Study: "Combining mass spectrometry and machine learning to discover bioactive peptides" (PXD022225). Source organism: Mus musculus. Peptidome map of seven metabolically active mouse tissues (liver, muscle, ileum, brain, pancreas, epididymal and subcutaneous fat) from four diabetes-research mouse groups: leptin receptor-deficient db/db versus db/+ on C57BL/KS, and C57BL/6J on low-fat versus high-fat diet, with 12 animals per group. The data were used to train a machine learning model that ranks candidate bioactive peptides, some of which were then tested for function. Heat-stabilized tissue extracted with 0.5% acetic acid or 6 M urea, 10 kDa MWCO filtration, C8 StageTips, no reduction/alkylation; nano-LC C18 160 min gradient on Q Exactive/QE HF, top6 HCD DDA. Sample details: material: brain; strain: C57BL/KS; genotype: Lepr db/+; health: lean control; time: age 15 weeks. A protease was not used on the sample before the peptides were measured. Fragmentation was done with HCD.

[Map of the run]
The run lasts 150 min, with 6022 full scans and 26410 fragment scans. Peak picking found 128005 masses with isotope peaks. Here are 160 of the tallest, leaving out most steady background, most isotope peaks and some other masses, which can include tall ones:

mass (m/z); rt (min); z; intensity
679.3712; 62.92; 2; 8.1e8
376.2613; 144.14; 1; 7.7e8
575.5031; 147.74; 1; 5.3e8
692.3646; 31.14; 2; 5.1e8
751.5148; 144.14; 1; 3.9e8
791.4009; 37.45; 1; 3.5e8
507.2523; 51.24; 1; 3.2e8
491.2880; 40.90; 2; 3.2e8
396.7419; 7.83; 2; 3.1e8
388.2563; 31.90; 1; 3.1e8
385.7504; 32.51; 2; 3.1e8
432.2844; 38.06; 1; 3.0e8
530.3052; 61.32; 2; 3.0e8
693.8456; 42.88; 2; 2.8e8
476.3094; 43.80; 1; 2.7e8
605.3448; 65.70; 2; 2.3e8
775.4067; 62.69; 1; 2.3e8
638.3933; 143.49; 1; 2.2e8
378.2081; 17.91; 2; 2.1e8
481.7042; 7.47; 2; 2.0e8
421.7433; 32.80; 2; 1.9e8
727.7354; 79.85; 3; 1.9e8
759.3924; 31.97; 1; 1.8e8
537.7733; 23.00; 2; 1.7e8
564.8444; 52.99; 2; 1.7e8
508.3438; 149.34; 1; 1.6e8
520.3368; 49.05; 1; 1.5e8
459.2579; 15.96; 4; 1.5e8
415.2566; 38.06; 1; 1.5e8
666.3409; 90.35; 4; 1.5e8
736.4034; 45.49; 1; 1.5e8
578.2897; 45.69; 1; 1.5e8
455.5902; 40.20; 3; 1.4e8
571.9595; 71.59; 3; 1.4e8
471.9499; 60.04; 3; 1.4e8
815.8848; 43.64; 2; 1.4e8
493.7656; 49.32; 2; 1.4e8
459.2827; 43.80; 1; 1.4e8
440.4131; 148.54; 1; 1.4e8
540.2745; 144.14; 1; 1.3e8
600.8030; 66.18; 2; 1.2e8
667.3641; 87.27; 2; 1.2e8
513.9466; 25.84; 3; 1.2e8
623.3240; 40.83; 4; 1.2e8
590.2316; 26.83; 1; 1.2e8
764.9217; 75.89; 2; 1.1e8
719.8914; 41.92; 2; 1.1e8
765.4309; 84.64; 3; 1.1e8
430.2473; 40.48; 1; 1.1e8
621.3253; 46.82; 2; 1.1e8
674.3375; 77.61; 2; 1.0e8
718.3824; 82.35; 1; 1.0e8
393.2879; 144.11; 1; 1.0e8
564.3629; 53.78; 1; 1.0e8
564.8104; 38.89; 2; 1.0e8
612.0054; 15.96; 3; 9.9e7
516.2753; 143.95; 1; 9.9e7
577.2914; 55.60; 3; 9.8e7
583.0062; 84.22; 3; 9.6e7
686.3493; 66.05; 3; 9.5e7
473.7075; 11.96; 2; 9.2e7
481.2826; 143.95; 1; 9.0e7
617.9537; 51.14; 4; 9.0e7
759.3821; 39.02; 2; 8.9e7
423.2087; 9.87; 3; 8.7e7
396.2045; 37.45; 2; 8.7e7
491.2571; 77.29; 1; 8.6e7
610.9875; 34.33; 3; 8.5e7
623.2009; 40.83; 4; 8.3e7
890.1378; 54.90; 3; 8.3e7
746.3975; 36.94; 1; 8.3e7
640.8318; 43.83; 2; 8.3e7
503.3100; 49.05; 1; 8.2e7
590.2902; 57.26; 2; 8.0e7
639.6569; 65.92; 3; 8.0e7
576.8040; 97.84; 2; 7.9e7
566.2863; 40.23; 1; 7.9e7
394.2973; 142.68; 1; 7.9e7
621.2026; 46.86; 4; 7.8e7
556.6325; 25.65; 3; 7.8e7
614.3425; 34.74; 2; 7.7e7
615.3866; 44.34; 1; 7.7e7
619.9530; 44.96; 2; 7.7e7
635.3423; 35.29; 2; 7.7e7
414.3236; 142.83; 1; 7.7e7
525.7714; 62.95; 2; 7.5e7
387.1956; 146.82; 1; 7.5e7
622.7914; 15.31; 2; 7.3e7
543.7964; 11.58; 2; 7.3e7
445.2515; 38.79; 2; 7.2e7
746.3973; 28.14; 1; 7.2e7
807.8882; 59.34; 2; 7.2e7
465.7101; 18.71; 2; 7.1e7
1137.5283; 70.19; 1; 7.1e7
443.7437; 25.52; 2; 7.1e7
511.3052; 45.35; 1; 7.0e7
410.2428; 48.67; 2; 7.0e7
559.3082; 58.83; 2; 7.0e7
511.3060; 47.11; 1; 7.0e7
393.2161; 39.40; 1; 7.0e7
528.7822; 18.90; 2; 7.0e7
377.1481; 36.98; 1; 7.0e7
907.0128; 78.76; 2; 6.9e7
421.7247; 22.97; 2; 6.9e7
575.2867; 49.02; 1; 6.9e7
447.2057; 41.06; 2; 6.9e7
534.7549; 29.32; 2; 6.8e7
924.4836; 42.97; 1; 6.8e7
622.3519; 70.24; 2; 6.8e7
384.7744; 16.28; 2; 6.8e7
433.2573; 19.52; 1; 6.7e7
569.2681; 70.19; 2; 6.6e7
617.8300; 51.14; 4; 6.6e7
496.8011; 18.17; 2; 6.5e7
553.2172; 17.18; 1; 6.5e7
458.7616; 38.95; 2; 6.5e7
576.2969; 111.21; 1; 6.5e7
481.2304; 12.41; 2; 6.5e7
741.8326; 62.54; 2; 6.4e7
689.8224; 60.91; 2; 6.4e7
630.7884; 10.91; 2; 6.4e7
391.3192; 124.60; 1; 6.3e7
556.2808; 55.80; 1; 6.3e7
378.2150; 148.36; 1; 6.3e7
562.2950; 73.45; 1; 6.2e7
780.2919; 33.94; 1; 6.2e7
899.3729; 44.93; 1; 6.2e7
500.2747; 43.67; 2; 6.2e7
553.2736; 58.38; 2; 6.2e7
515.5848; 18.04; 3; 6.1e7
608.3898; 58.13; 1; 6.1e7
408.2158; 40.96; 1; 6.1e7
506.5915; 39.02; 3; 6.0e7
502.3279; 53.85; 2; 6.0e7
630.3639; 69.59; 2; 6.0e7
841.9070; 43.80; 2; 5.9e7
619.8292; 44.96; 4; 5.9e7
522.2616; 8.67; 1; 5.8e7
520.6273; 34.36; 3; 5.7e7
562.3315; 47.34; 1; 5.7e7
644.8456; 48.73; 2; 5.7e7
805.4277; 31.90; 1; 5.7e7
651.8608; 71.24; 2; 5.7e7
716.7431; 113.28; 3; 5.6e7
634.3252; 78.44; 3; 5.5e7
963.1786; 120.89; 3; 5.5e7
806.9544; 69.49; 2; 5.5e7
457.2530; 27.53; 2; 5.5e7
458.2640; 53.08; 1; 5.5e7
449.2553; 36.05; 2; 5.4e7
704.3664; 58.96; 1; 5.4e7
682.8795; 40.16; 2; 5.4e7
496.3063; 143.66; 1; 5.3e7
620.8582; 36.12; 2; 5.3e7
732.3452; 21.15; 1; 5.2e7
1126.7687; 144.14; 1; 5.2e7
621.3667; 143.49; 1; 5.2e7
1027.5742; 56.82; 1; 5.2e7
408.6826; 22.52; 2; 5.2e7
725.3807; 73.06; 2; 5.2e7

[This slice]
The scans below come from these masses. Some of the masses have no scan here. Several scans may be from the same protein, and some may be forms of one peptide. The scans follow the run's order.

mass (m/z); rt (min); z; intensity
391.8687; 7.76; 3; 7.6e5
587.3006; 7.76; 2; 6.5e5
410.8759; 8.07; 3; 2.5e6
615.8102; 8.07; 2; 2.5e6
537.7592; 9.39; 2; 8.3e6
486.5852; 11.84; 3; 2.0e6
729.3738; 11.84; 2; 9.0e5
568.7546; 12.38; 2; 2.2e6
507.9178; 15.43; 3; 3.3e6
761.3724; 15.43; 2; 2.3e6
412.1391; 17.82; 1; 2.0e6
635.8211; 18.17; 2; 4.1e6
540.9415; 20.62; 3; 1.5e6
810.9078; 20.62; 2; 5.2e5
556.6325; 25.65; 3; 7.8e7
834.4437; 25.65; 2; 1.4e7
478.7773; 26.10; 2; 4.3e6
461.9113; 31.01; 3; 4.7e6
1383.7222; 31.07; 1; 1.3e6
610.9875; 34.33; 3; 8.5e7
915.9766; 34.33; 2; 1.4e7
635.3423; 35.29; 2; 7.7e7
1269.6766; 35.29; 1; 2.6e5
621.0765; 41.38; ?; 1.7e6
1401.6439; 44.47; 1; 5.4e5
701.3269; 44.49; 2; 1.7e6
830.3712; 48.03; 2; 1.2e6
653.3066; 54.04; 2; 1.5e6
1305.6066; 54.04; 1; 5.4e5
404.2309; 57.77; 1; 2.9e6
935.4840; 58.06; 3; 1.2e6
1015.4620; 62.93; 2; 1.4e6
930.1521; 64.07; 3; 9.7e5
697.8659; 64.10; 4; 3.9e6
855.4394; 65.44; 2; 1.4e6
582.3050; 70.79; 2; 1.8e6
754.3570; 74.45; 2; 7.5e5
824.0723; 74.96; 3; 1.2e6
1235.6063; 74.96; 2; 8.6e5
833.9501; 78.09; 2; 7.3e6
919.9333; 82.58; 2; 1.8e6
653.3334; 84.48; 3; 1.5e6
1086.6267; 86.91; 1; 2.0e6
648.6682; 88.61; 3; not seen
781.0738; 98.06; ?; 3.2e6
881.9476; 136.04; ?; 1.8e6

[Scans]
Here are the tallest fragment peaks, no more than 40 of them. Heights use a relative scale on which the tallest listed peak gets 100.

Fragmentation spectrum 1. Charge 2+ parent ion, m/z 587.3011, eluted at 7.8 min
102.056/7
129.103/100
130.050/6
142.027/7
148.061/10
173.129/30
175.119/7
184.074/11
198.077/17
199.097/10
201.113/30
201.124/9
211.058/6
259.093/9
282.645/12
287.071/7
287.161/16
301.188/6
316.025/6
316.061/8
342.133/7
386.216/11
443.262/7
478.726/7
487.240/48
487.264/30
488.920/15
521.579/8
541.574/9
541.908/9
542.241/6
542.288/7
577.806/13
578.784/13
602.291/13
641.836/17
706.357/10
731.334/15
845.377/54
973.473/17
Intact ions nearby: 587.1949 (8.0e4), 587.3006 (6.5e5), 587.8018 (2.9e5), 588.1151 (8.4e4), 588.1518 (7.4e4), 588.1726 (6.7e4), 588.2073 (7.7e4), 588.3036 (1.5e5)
Matched peaks:
Imm-E 102.06
a2 173.13
y1 175.12
b2 201.12
y3 386.22
b4 443.26
y8-NH3++ 478.73
y8++ 487.24
y4 487.26
precursor-NH3++ 578.78
y5 602.29
y6 731.33
y7 845.38
y8 973.47
Possible sequences:
- SLKNEDTPNR, 99%
Source protein: Secretogranin-2 (Scg2, Q03517)

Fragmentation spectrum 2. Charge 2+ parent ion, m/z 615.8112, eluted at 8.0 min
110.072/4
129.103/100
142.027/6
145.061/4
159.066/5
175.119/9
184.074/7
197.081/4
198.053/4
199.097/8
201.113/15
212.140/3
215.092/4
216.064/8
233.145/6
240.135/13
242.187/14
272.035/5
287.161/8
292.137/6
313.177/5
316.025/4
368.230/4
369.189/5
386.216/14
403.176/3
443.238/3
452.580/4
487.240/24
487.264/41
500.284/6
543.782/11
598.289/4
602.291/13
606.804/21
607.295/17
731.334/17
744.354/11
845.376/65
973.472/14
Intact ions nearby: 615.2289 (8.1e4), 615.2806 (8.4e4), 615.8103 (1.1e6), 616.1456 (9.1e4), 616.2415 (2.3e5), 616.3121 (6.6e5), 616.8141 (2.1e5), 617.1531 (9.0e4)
Compared with scan 1, the neutral mass is about 57.02 Da heavier. Recurring here: that scan's y1, y3, y4, y5, y6, y7, y8 and y8++. Moved by the same mass: that scan's b4 to 500.28 (b5 here).
Matched peaks:
b2 145.06
y1 175.12
b3-H2O 240.14
internal LK 242.19
b4-H2O 368.23
y3-NH3 369.19
y3 386.22
y8++ 487.24
y4 487.26
b5 500.28
y9++ 543.78
y5 602.29
precursor-H2O++ 606.80
precursor-NH3++ 607.30
y6 731.33
b7 744.35
y7 845.38
y8 973.47
Possible sequences:
- GSLKNEDTPNR, 99%
Source protein: Secretogranin-2 (Scg2, Q03517)

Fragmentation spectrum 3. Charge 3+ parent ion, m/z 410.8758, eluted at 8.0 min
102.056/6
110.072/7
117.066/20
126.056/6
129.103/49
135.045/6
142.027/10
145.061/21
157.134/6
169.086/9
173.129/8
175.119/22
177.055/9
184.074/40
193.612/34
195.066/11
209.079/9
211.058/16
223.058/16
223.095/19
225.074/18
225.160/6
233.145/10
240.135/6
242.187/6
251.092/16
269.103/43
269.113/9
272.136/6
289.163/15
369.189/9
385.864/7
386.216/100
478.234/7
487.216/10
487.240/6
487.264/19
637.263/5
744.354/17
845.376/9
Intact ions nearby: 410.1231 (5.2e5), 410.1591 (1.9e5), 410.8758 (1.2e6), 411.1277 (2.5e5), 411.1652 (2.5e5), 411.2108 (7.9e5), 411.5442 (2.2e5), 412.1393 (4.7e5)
Same neutral mass as scan 2, at another charge and at about the same time. Recurring here: that scan's b2, b7, y1, y3, y4, y7 and y8++.
Matched peaks:
Imm-E 102.06
a2 117.07
b2 145.06
y1 175.12
y3++ 193.61
b3-H2O 240.14
internal LK 242.19
y2-NH3 272.14
y2 289.16
y3-NH3 369.19
y3 386.22
y8-H2O++ 478.23
internal KNED 487.22
y8++ 487.24
y4 487.26
b7 744.35
y7 845.38
Possible sequences:
- GSLKNEDTPNR, 99%
Source protein: Secretogranin-2 (Scg2, Q03517)

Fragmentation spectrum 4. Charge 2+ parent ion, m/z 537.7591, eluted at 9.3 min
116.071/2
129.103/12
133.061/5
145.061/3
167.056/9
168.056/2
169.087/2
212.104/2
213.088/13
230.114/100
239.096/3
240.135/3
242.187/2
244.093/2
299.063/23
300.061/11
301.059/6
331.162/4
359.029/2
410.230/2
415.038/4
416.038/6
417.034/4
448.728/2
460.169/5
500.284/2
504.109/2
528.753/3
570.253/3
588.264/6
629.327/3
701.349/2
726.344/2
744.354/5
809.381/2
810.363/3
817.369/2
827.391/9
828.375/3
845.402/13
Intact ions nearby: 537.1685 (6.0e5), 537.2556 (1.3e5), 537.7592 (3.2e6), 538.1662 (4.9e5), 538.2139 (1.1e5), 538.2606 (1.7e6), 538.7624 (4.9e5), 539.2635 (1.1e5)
Against scan 3, this peptide measures about 156.10 Da lighter. Shared peaks include that scan's b2 and b7. Shifted by that mass: that scan's y2 to 133.06 (y1 here), y3 to 230.11 (y2 here), y4 to 331.16 (y3 here).
Matched peaks:
y1 133.06
b2 145.06
y2-H2O 212.10
y2-NH3 213.09
y2 230.11
b3-H2O 240.14
internal LK 242.19
internal NE 244.09
y3 331.16
internal NEDT 460.17
b5 500.28
precursor-H2O++ 528.75
b6 629.33
b7-H2O 726.34
b7 744.35
y7 817.37
b8-H2O 827.39
b8-NH3 828.38
b8 845.40
Possible sequences:
- GSLKNEDTPN, 99%
Source protein: Secretogranin-2 (Scg2, Q03517)

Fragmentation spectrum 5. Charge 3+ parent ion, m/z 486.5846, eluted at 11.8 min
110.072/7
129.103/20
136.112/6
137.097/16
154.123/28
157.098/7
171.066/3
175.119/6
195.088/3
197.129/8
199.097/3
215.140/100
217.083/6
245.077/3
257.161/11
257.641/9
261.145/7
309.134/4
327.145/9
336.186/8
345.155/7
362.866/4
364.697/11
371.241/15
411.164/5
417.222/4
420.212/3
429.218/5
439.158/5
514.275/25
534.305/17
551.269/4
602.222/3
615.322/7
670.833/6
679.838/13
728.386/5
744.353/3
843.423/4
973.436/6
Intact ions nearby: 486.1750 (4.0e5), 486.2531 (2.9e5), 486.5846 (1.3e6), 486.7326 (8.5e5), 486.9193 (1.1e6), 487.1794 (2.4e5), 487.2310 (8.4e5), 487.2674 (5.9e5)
Matched peaks:
a2 129.10
b2 157.10
y4++ 257.64
y3 417.22
y4 514.28
y9++ 551.27
y5 615.32
y12-H2O++ 670.83
y12++ 679.84
b8 843.42
y8 973.44
Possible sequences:
- VGSLKNEDTPNRQ, 99%
Source protein: Secretogranin-2 (Scg2, Q03517)

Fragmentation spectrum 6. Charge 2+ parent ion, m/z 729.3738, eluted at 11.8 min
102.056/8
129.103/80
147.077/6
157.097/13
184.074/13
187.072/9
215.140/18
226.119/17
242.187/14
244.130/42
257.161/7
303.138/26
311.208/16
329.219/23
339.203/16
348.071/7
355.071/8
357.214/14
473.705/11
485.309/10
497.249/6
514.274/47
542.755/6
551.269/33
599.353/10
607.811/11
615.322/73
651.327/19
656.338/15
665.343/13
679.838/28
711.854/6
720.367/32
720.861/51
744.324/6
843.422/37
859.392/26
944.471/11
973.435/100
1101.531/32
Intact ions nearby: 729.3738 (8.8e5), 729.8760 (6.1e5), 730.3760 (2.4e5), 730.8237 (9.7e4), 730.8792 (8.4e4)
The same neutral mass as scan 5, in a different charge state and at about the same time. Shared peaks include scan 5's b2, b8, y4, y5, y8, y9++ and y12++.
Matched peaks:
Imm-E 102.06
a2 129.10
y1 147.08
b2 157.10
b3-H2O 226.12
internal LK 242.19
b3 244.13
a4 329.22
b4-H2O 339.20
b4 357.21
b5 485.31
y4-NH3 497.25
y4 514.27
y9-NH3++ 542.76
y9++ 551.27
b6 599.35
y10++ 607.81
y5 615.32
y11++ 651.33
b12++ 656.34
y12++ 679.84
precursor-H2O++ 720.37
precursor-NH3++ 720.86
b8 843.42
y7 859.39
b9 944.47
y8 973.44
y9 1101.53
Possible sequences:
- VGSLKNEDTPNRQ, 99%
Source protein: Secretogranin-2 (Scg2, Q03517)

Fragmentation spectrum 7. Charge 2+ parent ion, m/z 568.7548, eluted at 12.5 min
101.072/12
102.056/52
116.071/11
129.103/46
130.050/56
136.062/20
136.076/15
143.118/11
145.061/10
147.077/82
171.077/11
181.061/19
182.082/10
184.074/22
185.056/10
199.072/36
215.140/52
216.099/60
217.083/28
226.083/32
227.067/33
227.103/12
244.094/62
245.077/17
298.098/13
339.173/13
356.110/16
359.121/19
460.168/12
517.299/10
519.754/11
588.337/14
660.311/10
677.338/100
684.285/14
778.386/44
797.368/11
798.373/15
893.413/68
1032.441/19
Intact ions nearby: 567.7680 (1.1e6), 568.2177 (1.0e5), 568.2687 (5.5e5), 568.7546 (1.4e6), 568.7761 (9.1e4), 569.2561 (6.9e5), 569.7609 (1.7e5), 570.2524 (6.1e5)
Matched peaks:
Imm-Q 101.07
Imm-E 102.06
Imm-Y 136.08
y1 182.08
internal DT-H2O 199.07
a2 216.10
internal DT 217.08
b2-H2O 226.08
b2-NH3 227.07
b2 244.09
internal ED 245.08
y5++ 339.17
b3 359.12
b4 460.17
y5-NH3 660.31
y5 677.34
y6 778.39
y7 893.41
Possible sequences:
- NEDTPNRQY, 99%
Source protein: Secretogranin-2 (Scg2, Q03517)

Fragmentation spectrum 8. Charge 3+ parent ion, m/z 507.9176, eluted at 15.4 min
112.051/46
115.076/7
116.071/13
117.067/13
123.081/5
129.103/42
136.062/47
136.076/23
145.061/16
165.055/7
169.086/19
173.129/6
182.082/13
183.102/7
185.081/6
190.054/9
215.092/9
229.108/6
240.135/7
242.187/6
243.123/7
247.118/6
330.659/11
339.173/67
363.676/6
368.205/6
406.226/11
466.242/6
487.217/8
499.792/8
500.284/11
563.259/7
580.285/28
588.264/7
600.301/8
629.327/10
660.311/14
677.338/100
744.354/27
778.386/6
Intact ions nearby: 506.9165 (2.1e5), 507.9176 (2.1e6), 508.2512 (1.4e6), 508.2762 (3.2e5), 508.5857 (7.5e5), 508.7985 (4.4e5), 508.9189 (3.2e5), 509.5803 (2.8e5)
Compared with scan 2, this peptide measures about 291.12 Da heavier. The peaks in common include that scan's b2, b5 and b7. Moved by the same mass: scan 2's y1 to 466.24 (y3 here), y3 to 677.34 (y5 here), y4 to 778.39 (y6 here).
Matched peaks:
a2 117.07
Imm-Y 136.08
b2 145.06
y1 182.08
b3-H2O 240.14
internal LK 242.19
y5-NH3++ 330.66
y5++ 339.17
b7-H2O++ 363.68
internal PNR 368.21
y3 466.24
internal KNED 487.22
b5 500.28
y4-NH3 563.26
y4 580.29
b6 629.33
y5-NH3 660.31
y5 677.34
b7 744.35
y6 778.39
Possible sequences:
- GSLKNEDTPNRQY, 99%
Source protein: Secretogranin-2 (Scg2, Q03517)

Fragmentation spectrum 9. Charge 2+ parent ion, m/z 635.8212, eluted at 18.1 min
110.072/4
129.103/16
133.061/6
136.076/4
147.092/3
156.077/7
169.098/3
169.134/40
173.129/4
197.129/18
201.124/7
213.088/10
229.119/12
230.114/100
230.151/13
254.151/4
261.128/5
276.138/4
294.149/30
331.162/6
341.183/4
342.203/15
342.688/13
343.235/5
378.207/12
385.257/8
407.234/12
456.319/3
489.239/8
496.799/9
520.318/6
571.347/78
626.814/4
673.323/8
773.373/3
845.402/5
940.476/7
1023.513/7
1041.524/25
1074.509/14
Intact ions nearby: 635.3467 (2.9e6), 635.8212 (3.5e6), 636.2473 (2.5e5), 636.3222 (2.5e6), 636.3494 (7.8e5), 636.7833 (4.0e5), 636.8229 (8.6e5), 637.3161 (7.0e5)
Against scan 4, this peptide measures about 196.12 Da heavier. Recurring here: that scan's y1, y2 and y3. Shifted by that mass: scan 4's b2 to 341.18 (b4 here), b7 to 940.48 (b9 here), b8 to 1041.52 (b10 here).
Matched peaks:
y1 133.06
a2 169.13
internal SL-CO 173.13
b2 197.13
internal SL 201.12
y2-NH3 213.09
y2 230.11
b3 254.15
y3 331.16
b4 341.18
precursor-H2O++ 626.81
b9 940.48
b10-H2O 1023.51
b10 1041.52
y10 1074.51
Possible sequences:
- PVGSLKNEDTPN, 99%
Source protein: Secretogranin-2 (Scg2, Q03517)

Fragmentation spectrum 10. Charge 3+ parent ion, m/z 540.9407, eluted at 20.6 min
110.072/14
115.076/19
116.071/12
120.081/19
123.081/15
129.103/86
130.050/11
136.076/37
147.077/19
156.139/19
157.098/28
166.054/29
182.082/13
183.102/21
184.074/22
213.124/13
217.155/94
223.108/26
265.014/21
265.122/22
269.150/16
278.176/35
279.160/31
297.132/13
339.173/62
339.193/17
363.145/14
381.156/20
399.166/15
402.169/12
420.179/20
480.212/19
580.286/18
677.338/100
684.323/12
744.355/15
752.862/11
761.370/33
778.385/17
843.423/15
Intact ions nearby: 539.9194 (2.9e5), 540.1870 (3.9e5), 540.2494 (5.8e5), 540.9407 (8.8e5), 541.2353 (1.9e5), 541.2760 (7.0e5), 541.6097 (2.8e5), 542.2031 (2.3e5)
Relative to scan 8, the neutral mass is about 99.07 Da heavier. Recurring here: that scan's y1, y4, y5, y5++ and y6. Moved by the same mass: that scan's b7 to 843.42 (b8 here).
Matched peaks:
a2 129.10
Imm-Y 136.08
b2 157.10
y1 182.08
y5++ 339.17
y4 580.29
y5 677.34
y13-NH3++ 752.86
y13++ 761.37
y6 778.39
b8 843.42
Possible sequences:
- VGSLKNEDTPNRQY, 90%
Source protein: Secretogranin-2 (Scg2, Q03517)

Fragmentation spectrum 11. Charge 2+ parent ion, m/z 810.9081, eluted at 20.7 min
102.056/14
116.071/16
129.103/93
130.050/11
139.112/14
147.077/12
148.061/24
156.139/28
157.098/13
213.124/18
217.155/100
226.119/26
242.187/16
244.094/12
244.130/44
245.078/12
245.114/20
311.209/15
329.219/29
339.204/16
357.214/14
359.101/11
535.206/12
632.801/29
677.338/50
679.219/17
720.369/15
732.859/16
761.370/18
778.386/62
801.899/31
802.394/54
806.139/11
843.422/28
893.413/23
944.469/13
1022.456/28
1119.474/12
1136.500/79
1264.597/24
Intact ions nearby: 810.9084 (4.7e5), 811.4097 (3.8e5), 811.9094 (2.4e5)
Same neutral mass as scan 10, in a different charge state and at about the same time. Shared peaks include that scan's b2, b8, y5, y6 and y13++.
Matched peaks:
Imm-E 102.06
a2 129.10
b2 157.10
b3-H2O 226.12
internal LK 242.19
internal NE 244.09
b3 244.13
internal ED 245.08
a4 329.22
b4-H2O 339.20
b4 357.21
y10++ 632.80
y5 677.34
b13++ 720.37
y12++ 732.86
y13++ 761.37
y6 778.39
precursor-H2O++ 801.90
precursor-NH3++ 802.39
b8 843.42
y7 893.41
b9 944.47
y8 1022.46
y9-NH3 1119.47
y9 1136.50
y10 1264.60
Possible sequences:
- VGSLKNEDTPNRQY, 99%
Source protein: Secretogranin-2 (Scg2, Q03517)

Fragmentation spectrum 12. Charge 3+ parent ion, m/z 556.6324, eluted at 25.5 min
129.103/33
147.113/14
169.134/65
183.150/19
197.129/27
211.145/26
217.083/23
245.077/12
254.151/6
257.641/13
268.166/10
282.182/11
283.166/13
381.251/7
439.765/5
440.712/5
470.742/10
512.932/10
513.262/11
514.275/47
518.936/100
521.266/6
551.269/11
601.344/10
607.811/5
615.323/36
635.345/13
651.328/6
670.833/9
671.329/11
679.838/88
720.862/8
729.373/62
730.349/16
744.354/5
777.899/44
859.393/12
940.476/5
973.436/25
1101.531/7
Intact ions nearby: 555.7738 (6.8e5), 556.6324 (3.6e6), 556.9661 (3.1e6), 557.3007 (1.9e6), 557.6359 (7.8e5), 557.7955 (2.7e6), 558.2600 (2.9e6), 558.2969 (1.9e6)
Compared with scan 6, this peptide measures about 210.14 Da heavier. Shared peaks include that scan's y5, y7, y8, y9, y9++, y10++, y11++ and y12++.
Matched peaks:
internal PV-CO 169.13
a2 183.15
internal PV 197.13
b2 211.15
internal DT 217.08
internal ED 245.08
internal PVG 254.15
y4++ 257.64
y4 514.28
y14+++ 518.94
y9++ 551.27
y10++ 607.81
y5 615.32
y11++ 651.33
y12-H2O++ 670.83
y12-NH3++ 671.33
y12++ 679.84
y13-NH3++ 720.86
y13++ 729.37
y6 730.35
y14++ 777.90
y7 859.39
y8 973.44
y9 1101.53
Possible sequences:
- IPVGSLKNEDTPNRQ, 99%
Source protein: Secretogranin-2 (Scg2, Q03517)

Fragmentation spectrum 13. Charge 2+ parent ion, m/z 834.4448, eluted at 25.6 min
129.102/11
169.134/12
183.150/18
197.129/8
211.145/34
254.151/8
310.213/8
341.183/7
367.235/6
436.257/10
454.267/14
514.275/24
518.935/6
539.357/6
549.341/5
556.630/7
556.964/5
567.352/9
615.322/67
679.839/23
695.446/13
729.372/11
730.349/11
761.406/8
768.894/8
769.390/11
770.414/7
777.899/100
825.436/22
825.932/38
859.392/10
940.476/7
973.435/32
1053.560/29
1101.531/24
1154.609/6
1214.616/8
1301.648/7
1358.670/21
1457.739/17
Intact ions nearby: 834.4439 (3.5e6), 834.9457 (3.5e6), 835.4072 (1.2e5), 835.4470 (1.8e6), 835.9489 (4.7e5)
Same neutral mass as scan 12, at another charge and at about the same time. The peaks in common include that scan's y5, y6, y7, y8, y9, y12++, y13++ and y14++.
Matched peaks:
internal PV-CO 169.13
a2 183.15
internal PV 197.13
b2 211.15
internal PVG 254.15
b3 310.21
internal PVGS 341.18
b4 367.24
b5-H2O 436.26
b5 454.27
y4 514.28
a6 539.36
b6-H2O 549.34
b6 567.35
y5 615.32
y12++ 679.84
b7 695.45
y13++ 729.37
y6 730.35
b14++ 761.41
y14-H2O++ 768.89
y14-NH3++ 769.39
y14++ 777.90
precursor-H2O++ 825.44
precursor-NH3++ 825.93
y7 859.39
y8 973.44
b10 1053.56
y9 1101.53
b11 1154.61
y10 1214.62
y11 1301.65
y12 1358.67
y13 1457.74
Possible sequences:
- IPVGSLKNEDTPNRQ, 99%
Source protein: Secretogranin-2 (Scg2, Q03517)

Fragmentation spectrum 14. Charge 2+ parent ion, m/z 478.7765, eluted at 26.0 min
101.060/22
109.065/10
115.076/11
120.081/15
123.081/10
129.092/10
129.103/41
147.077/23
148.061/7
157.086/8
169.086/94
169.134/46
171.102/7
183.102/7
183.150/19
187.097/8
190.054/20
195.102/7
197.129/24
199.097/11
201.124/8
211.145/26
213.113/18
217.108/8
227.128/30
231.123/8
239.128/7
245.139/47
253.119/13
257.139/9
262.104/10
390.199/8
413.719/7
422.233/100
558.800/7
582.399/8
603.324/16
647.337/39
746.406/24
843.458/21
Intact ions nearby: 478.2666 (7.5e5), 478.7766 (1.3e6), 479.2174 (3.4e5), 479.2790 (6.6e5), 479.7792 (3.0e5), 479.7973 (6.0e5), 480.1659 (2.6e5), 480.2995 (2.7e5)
Compared with scan 13, this peptide measures about 711.34 Da lighter. Shared peaks include scan 13's b2. Shifted by that mass: that scan's y7 to 148.06 (y1 here), y8 to 262.10 (y2 here), y9 to 390.20 (y3 here), y12 to 647.34 (y6 here), y13 to 746.41 (y7 here).
Matched peaks:
y1 148.06
a2 183.15
b2 211.15
y2 262.10
y3 390.20
y8-NH3++ 413.72
y8++ 422.23
y6 647.34
y7 746.41
y8 843.46
Possible sequences:
- IPVGSLKNE, 99%
Source protein: Secretogranin-2 (Scg2, Q03517)

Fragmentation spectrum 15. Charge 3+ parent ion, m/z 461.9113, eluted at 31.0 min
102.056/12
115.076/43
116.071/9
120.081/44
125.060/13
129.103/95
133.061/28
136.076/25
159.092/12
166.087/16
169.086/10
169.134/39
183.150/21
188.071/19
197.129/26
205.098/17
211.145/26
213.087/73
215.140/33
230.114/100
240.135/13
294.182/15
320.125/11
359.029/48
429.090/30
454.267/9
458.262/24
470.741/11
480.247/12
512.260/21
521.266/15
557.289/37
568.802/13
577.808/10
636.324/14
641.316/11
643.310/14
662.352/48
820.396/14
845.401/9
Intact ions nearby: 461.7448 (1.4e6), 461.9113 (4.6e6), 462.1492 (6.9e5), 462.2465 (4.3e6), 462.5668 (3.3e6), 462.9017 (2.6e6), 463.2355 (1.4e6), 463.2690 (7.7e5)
Compared with scan 9, the neutral mass is about 113.08 Da heavier. Shared peaks include that scan's y1 and y2. Moved by the same mass: that scan's b4 to 454.27 (b5 here).
Matched peaks:
Imm-E 102.06
y1 133.06
a2 183.15
b2 211.15
y2-NH3 213.09
y2 230.11
b5 454.27
b11-H2O++ 568.80
b11++ 577.81
Possible sequences:
- IPVGSLKNEDTPN, 90%
Source protein: Secretogranin-2 (Scg2, Q03517)

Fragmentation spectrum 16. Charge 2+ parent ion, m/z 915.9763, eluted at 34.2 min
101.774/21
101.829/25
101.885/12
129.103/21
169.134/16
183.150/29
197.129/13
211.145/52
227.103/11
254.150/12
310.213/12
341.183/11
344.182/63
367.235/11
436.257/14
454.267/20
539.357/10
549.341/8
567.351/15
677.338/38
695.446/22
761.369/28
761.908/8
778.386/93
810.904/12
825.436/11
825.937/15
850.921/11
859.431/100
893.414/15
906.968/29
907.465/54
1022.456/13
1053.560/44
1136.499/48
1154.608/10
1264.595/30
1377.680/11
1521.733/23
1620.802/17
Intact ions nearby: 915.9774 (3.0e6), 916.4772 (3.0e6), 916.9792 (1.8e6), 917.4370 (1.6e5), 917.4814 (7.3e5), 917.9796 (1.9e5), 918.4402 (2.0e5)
Compared with scan 12, this peptide measures about 163.06 Da heavier. Shared peaks include scan 12's b2. Shifted by that mass: that scan's y4 to 677.34 (y5 here), y5 to 778.39 (y6 here), y6 to 893.41 (y7 here), y7 to 1022.46 (y8 here), y8 to 1136.50 (y9 here).
Matched peaks:
internal PV-CO 169.13
a2 183.15
internal PV 197.13
b2 211.15
internal PVG 254.15
b3 310.21
internal PVGS 341.18
b4 367.24
b5-H2O 436.26
b5 454.27
a6 539.36
b6-H2O 549.34
b6 567.35
y5 677.34
b7 695.45
y13++ 761.37
y6 778.39
y14++ 810.90
b15++ 825.44
b15++ M+1 825.94
y15-NH3++ 850.92
y15++ 859.43
y7 893.41
precursor-H2O++ 906.97
precursor-NH3++ 907.47
y8 1022.46
b10 1053.56
y9 1136.50
b11 1154.61
y10 1264.60
y11 1377.68
y13 1521.73
y14 1620.80
Possible sequences:
- IPVGSLKNEDTPNRQY, 99%
Source protein: Secretogranin-2 (Scg2, Q03517)

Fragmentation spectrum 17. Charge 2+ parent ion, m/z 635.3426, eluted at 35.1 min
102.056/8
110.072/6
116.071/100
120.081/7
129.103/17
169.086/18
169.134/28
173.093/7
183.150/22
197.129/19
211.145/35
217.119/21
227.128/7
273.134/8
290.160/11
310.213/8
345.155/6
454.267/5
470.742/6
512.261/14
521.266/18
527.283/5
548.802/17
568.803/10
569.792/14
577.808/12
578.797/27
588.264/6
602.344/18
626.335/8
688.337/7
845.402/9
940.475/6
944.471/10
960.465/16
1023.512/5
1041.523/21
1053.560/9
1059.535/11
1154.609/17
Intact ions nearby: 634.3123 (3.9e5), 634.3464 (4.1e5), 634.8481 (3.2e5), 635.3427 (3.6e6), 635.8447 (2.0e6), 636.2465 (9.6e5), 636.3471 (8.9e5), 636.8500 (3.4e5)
Against scan 15, the neutral mass is about 114.04 Da lighter. Shared peaks include that scan's b2, b5 and b11++. Shifted by that mass: that scan's y2 to 116.07 (y1 here).
Matched peaks:
Imm-E 102.06
y1 116.07
internal PV-CO 169.13
a2 183.15
internal PV 197.13
b2 211.15
y2 217.12
b3 310.21
b5 454.27
y10-H2O++ 521.27
b10++ 527.28
b11-H2O++ 568.80
y11-H2O++ 569.79
b11++ 577.81
y11++ 578.80
precursor-H2O++ 626.34
y9 960.47
y10-H2O 1041.52
b10 1053.56
y10 1059.54
b11 1154.61
Possible sequences:
- IPVGSLKNEDTP, 99%
Source protein: Secretogranin-2 (Scg2, Q03517)

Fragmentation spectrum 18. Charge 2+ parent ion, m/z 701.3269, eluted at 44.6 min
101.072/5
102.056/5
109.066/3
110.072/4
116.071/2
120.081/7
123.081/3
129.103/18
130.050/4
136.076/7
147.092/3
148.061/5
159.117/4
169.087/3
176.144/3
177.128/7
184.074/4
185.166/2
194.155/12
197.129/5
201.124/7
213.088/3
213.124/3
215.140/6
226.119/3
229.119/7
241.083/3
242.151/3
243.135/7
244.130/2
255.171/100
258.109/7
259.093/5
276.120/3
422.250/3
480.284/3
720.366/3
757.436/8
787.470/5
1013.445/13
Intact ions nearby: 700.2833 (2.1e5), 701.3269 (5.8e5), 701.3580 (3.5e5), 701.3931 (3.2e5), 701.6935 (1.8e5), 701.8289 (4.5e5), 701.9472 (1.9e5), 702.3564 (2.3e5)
Matched peaks:
Imm-Q 101.07
Imm-E 102.06
y1-H2O 130.05
y1 148.06
b2 197.13
y2-H2O 258.11
y2-NH3 259.09
y2 276.12
b5 480.28
b10 1013.45
Possible sequences:
- VPSPVSSEDDLQE, 90%
Source protein: Secretogranin-2 (Scg2, Q03517)

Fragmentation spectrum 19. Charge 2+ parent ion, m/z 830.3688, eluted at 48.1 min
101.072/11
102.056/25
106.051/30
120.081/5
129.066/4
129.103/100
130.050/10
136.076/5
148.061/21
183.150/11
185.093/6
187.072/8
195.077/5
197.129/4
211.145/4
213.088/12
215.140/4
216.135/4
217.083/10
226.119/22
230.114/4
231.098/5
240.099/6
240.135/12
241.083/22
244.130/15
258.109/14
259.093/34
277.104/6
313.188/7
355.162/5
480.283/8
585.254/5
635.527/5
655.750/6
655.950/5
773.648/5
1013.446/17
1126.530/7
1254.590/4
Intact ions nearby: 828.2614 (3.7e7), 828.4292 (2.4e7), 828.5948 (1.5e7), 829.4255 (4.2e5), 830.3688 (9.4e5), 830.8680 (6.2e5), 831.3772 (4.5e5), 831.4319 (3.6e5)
Against scan 18, this peptide measures about 258.08 Da heavier. Recurring here: scan 18's b2, b5, b10 and y1.
Matched peaks:
Imm-Q 101.07
Imm-E 102.06
y1-H2O 130.05
y1 148.06
b2 197.13
y2-H2O 259.09
y2 277.10
b5 480.28
b10 1013.45
b11 1126.53
b12 1254.59
Possible sequences:
- VPSPVSSEDDLQEEE, 99%
Source protein: Secretogranin-2 (Scg2, Q03517)

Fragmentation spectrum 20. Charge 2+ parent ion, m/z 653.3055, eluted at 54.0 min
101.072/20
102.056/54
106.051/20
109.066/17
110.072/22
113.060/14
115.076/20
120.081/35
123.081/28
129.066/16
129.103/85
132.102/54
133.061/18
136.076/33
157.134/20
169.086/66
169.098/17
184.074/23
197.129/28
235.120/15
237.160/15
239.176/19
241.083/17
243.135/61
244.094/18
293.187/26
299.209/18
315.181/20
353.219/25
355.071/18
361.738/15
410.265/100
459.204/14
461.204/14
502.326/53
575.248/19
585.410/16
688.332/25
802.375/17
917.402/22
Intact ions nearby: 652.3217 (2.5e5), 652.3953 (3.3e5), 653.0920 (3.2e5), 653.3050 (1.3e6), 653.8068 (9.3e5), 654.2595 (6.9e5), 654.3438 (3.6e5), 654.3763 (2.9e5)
Matched peaks:
Imm-Q 101.07
Imm-E 102.06
y1 132.10
Imm-Y 136.08
b2 169.10
y2-H2O 243.14
b4 461.20
b5 575.25
b6 688.33
b7 802.38
b8 917.40
Possible sequences:
- APYENLNDQEL, 99%
Source protein: Secretogranin-2 (Scg2, Q03517)

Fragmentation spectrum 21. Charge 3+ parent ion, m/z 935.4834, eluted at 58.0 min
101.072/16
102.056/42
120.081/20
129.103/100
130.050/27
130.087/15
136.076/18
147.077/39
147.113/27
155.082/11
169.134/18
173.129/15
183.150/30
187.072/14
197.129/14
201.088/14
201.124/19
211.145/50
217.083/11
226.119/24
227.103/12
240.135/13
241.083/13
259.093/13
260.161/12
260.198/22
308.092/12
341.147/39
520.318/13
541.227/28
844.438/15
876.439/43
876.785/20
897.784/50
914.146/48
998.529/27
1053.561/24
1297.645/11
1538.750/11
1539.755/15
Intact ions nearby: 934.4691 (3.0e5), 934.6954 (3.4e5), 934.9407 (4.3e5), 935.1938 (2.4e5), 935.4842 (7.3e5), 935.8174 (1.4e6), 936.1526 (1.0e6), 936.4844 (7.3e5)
Against scan 16, the neutral mass is about 973.49 Da heavier. Recurring here: scan 16's b2 and b10. Shifted by that mass, divided by the ion's charge: scan 16's y14++ to 1297.65 (y22++ here).
Matched peaks:
Imm-Q 101.07
Imm-E 102.06
y1-H2O 129.10
y1-NH3 130.09
Imm-Y 136.08
y1 147.11
a2 183.15
b2 211.15
y2 260.20
y4 520.32
y14-CH4SO++ 844.44
y14++ 876.44
y23+++ 897.78
precursor-CH4SO+++ 914.15
b10 1053.56
y22++ 1297.65
Possible sequences:
- IPVGSLKNEDTPNRQYLDEDM[Oxidation]LLK, 60%
Source protein: Secretogranin-2 (Scg2, Q03517), if the peptide is right

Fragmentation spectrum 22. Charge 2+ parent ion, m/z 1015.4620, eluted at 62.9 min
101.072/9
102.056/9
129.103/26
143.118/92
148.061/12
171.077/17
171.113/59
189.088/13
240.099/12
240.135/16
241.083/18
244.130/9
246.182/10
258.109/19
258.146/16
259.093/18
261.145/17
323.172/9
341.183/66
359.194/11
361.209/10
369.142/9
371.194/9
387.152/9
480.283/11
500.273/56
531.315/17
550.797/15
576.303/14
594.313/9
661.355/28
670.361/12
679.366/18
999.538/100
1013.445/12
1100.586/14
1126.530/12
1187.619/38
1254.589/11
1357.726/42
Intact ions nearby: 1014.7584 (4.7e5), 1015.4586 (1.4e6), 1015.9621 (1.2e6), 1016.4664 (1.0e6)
Compared with scan 19, this peptide measures about 370.19 Da heavier. Recurring here: scan 19's b5, b10, b11, b12 and y1.
Matched peaks:
Imm-Q 101.07
Imm-E 102.06
y1 148.06
y2 261.15
y3-H2O 371.19
b5 480.28
b10 1013.45
b11 1126.53
b12 1254.59
Possible sequences:
- VPSPVSSEDDLQEEEQLE, 90%
Source protein: Secretogranin-2 (Scg2, Q03517)

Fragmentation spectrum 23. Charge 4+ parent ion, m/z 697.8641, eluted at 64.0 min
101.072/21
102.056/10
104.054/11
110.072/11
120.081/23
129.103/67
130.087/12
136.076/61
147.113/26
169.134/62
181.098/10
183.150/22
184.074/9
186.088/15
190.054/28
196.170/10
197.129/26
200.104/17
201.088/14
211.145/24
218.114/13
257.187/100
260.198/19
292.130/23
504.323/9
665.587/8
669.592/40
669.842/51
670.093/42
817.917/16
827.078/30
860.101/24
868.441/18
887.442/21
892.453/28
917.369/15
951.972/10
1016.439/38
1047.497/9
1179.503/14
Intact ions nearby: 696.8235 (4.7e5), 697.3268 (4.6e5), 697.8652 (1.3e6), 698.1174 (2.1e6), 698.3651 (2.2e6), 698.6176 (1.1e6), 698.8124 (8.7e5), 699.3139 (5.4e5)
Compared with scan 12, the neutral mass is about 1120.55 Da heavier. The peaks in common include that scan's b2. Shifted by that mass, divided by the ion's charge: that scan's y4++ to 817.92 (y13++ here), y14+++ to 892.45 (y23+++ here).
Matched peaks:
Imm-Q 101.07
Imm-E 102.06
Imm-M 104.05
y1-H2O 129.10
y1-NH3 130.09
Imm-Y 136.08
y1 147.11
a2 183.15
b2 211.15
y2 260.20
y4 504.32
y23++++ 669.59
y23++++ M+1 669.84
y23++++ M+2 670.09
y13++ 817.92
y21+++ 827.08
y22+++ 860.10
y14++ 868.44
y23+++ 892.45
y17++ 1047.50
Possible sequences:
- IPVGSLKNEDTPNRQYLDEDMLLK, 90%
Source protein: Secretogranin-2 (Scg2, Q03517)

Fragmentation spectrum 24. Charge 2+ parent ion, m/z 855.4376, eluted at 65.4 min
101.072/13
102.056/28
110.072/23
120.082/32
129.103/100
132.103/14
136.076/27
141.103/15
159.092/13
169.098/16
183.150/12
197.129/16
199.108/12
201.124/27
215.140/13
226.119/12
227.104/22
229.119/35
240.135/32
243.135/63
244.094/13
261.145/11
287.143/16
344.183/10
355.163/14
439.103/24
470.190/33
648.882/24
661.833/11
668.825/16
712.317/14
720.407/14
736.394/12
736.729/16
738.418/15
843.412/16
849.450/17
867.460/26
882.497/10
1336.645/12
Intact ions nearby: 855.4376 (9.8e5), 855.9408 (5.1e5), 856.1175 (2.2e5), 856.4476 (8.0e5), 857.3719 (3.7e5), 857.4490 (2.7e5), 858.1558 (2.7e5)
Matched peaks:
Imm-Q 101.07
a1 102.06
y1 132.10
b2-H2O 240.14
y2-H2O 243.14
y2 261.15
internal PEQ 355.16
internal PEQD 470.19
b12++ 668.83
internal PEQDLE 712.32
b7-H2O 720.41
b7 738.42
y7 843.41
b8-H2O 849.45
b8 867.46
b12 1336.65
Possible sequences:
- EKPNGLVEPEQDLEL, 90%
Source protein: Secretogranin-2 (Scg2, Q03517)

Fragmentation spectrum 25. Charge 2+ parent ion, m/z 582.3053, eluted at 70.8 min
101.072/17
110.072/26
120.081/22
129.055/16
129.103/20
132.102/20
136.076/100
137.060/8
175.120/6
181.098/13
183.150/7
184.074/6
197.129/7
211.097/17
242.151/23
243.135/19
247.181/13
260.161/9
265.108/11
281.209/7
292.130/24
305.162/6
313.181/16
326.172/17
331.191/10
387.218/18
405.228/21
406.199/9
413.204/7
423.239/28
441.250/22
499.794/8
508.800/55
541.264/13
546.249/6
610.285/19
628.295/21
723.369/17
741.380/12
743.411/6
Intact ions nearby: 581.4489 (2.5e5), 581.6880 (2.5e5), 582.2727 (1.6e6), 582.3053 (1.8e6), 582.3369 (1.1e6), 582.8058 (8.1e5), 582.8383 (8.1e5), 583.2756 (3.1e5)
Matched peaks:
Imm-Q 101.07
y1 132.10
Imm-Y 136.08
a2 183.15
y2-H2O 242.15
y2-NH3 243.14
y2 260.16
b3 326.17
y3-NH3 406.20
b4 413.20
b5 541.26
b6-H2O 610.29
b6 628.30
b7-H2O 723.37
b7 741.38
Possible sequences:
- PLDSQSIYQL, 99%
Source protein: Secretogranin-2 (Scg2, Q03517)

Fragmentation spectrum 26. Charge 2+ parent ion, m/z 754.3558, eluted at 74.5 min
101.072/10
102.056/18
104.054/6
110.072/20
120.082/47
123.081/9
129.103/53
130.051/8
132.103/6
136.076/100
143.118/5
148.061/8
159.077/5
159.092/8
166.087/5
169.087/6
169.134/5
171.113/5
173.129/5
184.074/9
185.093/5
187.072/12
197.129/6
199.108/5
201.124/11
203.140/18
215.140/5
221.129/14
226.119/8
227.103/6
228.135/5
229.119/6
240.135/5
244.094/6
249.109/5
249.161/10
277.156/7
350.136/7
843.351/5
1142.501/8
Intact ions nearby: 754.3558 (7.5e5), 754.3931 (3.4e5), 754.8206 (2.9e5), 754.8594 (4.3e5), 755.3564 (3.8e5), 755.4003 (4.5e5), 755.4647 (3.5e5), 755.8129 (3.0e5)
Matched peaks:
Imm-Q 101.07
a1 102.06
Imm-Y 136.08
y2 203.14
b2 244.09
internal GEY 350.14
b7 843.35
b10 1142.50
Possible sequences:
- ENLNDQELGEYLA, 90%
Source protein: Secretogranin-2 (Scg2, Q03517)

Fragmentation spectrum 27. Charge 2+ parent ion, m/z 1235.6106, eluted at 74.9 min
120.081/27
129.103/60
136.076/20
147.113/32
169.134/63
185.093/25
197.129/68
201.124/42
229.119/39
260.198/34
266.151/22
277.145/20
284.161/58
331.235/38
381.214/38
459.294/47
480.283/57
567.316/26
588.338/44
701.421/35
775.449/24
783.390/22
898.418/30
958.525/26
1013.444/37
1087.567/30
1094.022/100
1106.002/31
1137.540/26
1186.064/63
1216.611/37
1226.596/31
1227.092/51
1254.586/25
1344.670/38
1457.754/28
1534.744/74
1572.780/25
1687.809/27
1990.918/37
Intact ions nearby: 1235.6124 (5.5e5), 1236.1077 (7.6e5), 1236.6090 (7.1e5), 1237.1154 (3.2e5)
Relative to scan 22, the neutral mass is about 440.30 Da heavier. Recurring here: scan 22's b5, b10 and b12.
Matched peaks:
y1-H2O 129.10
y1 147.11
a2 169.13
internal PS 185.09
b2 197.13
internal DL-CO 201.12
internal DL 229.12
y2 260.20
b3-H2O 266.15
b3 284.16
y3 331.24
b4 381.21
y4 459.29
b5 480.28
b6 567.32
y5 588.34
y6 701.42
b8 783.39
b9 898.42
y8 958.53
b10 1013.44
y9 1087.57
y19++ 1094.02
y20++ 1137.54
y21++ 1186.06
y10 1216.61
precursor-H2O++ 1226.60
precursor-NH3++ 1227.09
b12 1254.59
y11 1344.67
y12 1457.75
y13 1572.78
y14 1687.81
y17 1990.92
Possible sequences:
- VPSPVSSEDDLQEEEQLEQAIK, 99%
Source protein: Secretogranin-2 (Scg2, Q03517)

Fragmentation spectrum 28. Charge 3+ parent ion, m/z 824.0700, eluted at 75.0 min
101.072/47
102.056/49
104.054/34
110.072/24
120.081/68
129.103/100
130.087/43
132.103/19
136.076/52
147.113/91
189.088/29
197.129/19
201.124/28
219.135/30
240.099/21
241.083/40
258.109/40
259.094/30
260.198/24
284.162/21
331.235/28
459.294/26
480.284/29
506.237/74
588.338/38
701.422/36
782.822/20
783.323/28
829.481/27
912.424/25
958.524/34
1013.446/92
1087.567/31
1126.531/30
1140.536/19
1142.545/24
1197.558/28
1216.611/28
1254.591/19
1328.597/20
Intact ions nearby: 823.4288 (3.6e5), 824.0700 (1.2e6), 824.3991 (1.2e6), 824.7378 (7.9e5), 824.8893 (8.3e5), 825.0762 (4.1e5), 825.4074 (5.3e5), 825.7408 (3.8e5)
The same neutral mass as scan 27, in a different charge state and at about the same time. Recurring here: scan 27's y2, y3, y4, y5, y6, y8, y9 and y10.
Matched peaks:
Imm-Q 101.07
Imm-E 102.06
y1-H2O 129.10
y1-NH3 130.09
y1 147.11
b2 197.13
internal QE-H2O 240.10
internal EE-H2O 241.08
internal QE 258.11
internal EE 259.09
y2 260.20
b3 284.16
y3 331.24
y4 459.29
b5 480.28
y5 588.34
y6 701.42
y7 829.48
y8 958.52
b10 1013.45
y9 1087.57
b11 1126.53
y10 1216.61
b12 1254.59
Possible sequences:
- VPSPVSSEDDLQEEEQLEQAIK, 99%
Source protein: Secretogranin-2 (Scg2, Q03517)

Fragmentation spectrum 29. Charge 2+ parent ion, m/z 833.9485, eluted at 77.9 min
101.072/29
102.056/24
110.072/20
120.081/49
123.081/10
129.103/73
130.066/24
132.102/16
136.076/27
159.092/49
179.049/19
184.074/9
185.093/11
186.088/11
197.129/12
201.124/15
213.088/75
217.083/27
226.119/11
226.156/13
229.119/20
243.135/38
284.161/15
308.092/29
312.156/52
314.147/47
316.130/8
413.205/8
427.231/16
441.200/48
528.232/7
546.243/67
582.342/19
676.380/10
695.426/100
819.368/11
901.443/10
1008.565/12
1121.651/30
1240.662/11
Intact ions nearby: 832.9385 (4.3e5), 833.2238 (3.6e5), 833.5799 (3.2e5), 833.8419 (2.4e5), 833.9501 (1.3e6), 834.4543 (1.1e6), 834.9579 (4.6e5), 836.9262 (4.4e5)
Matched peaks:
Imm-Q 101.07
Imm-E 102.06
Imm-W 159.09
b2 186.09
y2-H2O 217.08
internal PDV 312.16
b3 314.15
b4 427.23
internal PDVE 441.20
y5-H2O 528.23
y5 546.24
internal PKVAW 582.34
internal PKVAWI 695.43
b9 1008.57
b10 1121.65
y11 1240.66
Possible sequences:
- ANQIPKVAWIPDVES, 90%
Source protein: Secretogranin-2 (Scg2, Q03517)

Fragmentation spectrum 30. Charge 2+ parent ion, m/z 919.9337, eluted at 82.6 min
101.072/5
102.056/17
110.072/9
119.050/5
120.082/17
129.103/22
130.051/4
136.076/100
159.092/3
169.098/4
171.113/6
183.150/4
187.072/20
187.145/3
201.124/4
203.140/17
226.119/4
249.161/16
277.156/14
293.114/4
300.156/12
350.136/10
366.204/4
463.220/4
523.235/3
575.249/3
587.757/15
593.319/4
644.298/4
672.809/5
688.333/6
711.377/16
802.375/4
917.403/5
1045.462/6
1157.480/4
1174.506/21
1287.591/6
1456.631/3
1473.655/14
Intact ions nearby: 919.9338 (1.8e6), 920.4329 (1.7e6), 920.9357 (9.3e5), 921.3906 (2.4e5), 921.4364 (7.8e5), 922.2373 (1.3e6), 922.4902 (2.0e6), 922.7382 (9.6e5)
Compared with scan 26, this peptide measures about 331.16 Da heavier. Recurring here: scan 26's y2. Moved by the same mass: that scan's b2 to 575.25 (b5 here), b7 to 1174.51 (b10 here), b10 to 1473.66 (b13 here).
Matched peaks:
Imm-Q 101.07
Imm-E 102.06
Imm-Y 136.08
b2 169.10
internal LG 171.11
internal GE 187.07
y2 203.14
internal YL-CO 249.16
internal YL 277.16
internal YE 293.11
internal ELG 300.16
internal GEY 350.14
y3 366.20
internal LGEY 463.22
b5 575.25
b6 688.33
b7 802.38
b8 917.40
b9 1045.46
b10-NH3 1157.48
b10 1174.51
b11 1287.59
b13-NH3 1456.63
b13 1473.66
Possible sequences:
- APYENLNDQELGEYLA, 99%
Source protein: Secretogranin-2 (Scg2, Q03517)

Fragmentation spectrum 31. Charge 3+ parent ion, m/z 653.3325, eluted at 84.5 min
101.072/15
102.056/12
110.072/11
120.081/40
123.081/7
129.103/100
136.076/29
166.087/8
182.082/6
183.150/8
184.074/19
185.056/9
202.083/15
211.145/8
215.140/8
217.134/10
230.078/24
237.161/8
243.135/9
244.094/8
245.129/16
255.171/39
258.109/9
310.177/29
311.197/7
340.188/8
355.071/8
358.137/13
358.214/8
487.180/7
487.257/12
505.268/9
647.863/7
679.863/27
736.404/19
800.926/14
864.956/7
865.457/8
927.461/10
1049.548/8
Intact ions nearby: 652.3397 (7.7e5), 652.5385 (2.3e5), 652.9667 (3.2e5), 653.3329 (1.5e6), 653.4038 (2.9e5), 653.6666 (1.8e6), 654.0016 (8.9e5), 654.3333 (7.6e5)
Matched peaks:
Imm-Q 101.07
Imm-E 102.06
Imm-Y 136.08
y1 182.08
a2 202.08
b2 230.08
y2 310.18
b3 358.14
b4 487.18
y11-CH4SO++ 647.86
y11++ 679.86
y12++ 736.40
y13++ 800.93
y14++ 864.96
y14++ M+1 865.46
Possible sequences:
- NDQELGEYLARM[Oxidation]LVKY, 90%
Source protein: Secretogranin-2 (Scg2, Q03517)

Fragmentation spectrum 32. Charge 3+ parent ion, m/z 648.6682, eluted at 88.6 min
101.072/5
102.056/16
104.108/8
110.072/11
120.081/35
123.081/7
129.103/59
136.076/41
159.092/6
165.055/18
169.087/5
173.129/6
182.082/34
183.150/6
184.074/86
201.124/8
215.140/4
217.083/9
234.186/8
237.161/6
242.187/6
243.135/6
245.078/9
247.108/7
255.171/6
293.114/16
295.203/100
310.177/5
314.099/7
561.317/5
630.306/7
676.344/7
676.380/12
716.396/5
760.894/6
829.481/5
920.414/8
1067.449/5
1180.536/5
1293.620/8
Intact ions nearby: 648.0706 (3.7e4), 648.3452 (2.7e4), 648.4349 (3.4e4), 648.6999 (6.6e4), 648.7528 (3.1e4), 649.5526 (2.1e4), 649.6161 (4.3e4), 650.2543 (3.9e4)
Matched peaks:
Imm-Q 101.07
Imm-E 102.06
Imm-Y 136.08
y1 182.08
y2-H2O 293.11
b4 561.32
b5 676.34
b12++ 760.89
b7 920.41
b8 1067.45
b9 1180.54
b10 1293.62
Possible sequences:
- RQYLDEDM[Oxidation]LLKVLEY, 99%
Source protein: Secretogranin-2 (Scg2, Q03517)

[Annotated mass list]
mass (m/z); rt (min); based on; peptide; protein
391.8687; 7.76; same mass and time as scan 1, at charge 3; SLKNEDTPNR; Scg2
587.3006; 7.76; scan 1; SLKNEDTPNR; Scg2
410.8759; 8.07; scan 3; GSLKNEDTPNR; Scg2
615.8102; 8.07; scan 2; GSLKNEDTPNR; Scg2
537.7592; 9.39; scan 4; GSLKNEDTPN; Scg2
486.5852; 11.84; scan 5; VGSLKNEDTPNRQ; Scg2
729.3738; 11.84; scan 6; VGSLKNEDTPNRQ; Scg2
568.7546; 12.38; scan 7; NEDTPNRQY; Scg2
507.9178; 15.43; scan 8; GSLKNEDTPNRQY; Scg2
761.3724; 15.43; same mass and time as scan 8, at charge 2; GSLKNEDTPNRQY; Scg2
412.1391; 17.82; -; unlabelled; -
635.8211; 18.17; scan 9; PVGSLKNEDTPN; Scg2
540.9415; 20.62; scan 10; VGSLKNEDTPNRQY; Scg2
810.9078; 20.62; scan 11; VGSLKNEDTPNRQY; Scg2
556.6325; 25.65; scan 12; IPVGSLKNEDTPNRQ; Scg2
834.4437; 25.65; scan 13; IPVGSLKNEDTPNRQ; Scg2
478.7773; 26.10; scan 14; IPVGSLKNE; Scg2
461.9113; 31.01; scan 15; IPVGSLKNEDTPN; Scg2
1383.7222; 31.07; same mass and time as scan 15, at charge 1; IPVGSLKNEDTPN; Scg2
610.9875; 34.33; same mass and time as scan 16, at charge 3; IPVGSLKNEDTPNRQY; Scg2
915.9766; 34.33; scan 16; IPVGSLKNEDTPNRQY; Scg2
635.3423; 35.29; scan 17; IPVGSLKNEDTP; Scg2
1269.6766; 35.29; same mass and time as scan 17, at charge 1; IPVGSLKNEDTP; Scg2
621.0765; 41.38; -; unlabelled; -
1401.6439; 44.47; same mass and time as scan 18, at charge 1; VPSPVSSEDDLQE; Scg2
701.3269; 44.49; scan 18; VPSPVSSEDDLQE; Scg2
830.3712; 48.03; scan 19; VPSPVSSEDDLQEEE; Scg2
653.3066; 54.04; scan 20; APYENLNDQEL; Scg2
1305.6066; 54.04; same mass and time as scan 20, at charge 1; APYENLNDQEL; Scg2
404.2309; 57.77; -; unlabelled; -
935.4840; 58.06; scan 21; IPVGSLKNEDTPNRQYLDEDM[Oxidation]LLK (uncertain); Scg2, if the peptide is right
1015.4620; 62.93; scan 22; VPSPVSSEDDLQEEEQLE; Scg2
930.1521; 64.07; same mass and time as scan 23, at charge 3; IPVGSLKNEDTPNRQYLDEDMLLK; Scg2
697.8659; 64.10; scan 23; IPVGSLKNEDTPNRQYLDEDMLLK; Scg2
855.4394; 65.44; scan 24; EKPNGLVEPEQDLEL; Scg2
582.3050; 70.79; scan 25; PLDSQSIYQL; Scg2
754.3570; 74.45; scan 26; ENLNDQELGEYLA; Scg2
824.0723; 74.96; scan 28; VPSPVSSEDDLQEEEQLEQAIK; Scg2
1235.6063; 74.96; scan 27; VPSPVSSEDDLQEEEQLEQAIK; Scg2
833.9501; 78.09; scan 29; ANQIPKVAWIPDVES; Scg2
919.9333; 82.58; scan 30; APYENLNDQELGEYLA; Scg2
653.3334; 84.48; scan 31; NDQELGEYLARM[Oxidation]LVKY; Scg2
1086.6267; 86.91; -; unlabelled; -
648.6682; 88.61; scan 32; RQYLDEDM[Oxidation]LLKVLEY; Scg2
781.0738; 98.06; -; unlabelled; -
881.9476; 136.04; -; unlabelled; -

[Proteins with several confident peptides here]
- Scans 1, 2, 3, 4, 5, 6, 7, 8, 9, 10, 11, 12, 13, 14, 15, 16, 17, 18, 19, 20, 22, 23, 24, 25, 26, 27, 28, 29, 30, 31 and 32: 26 peptides of Secretogranin-2 (Scg2, Q03517). These scans cover residues 344-353, 375-389, 477-491, 494-515, 527-548 and 569-596 of its 617 residues. Scan 21 may belong here too.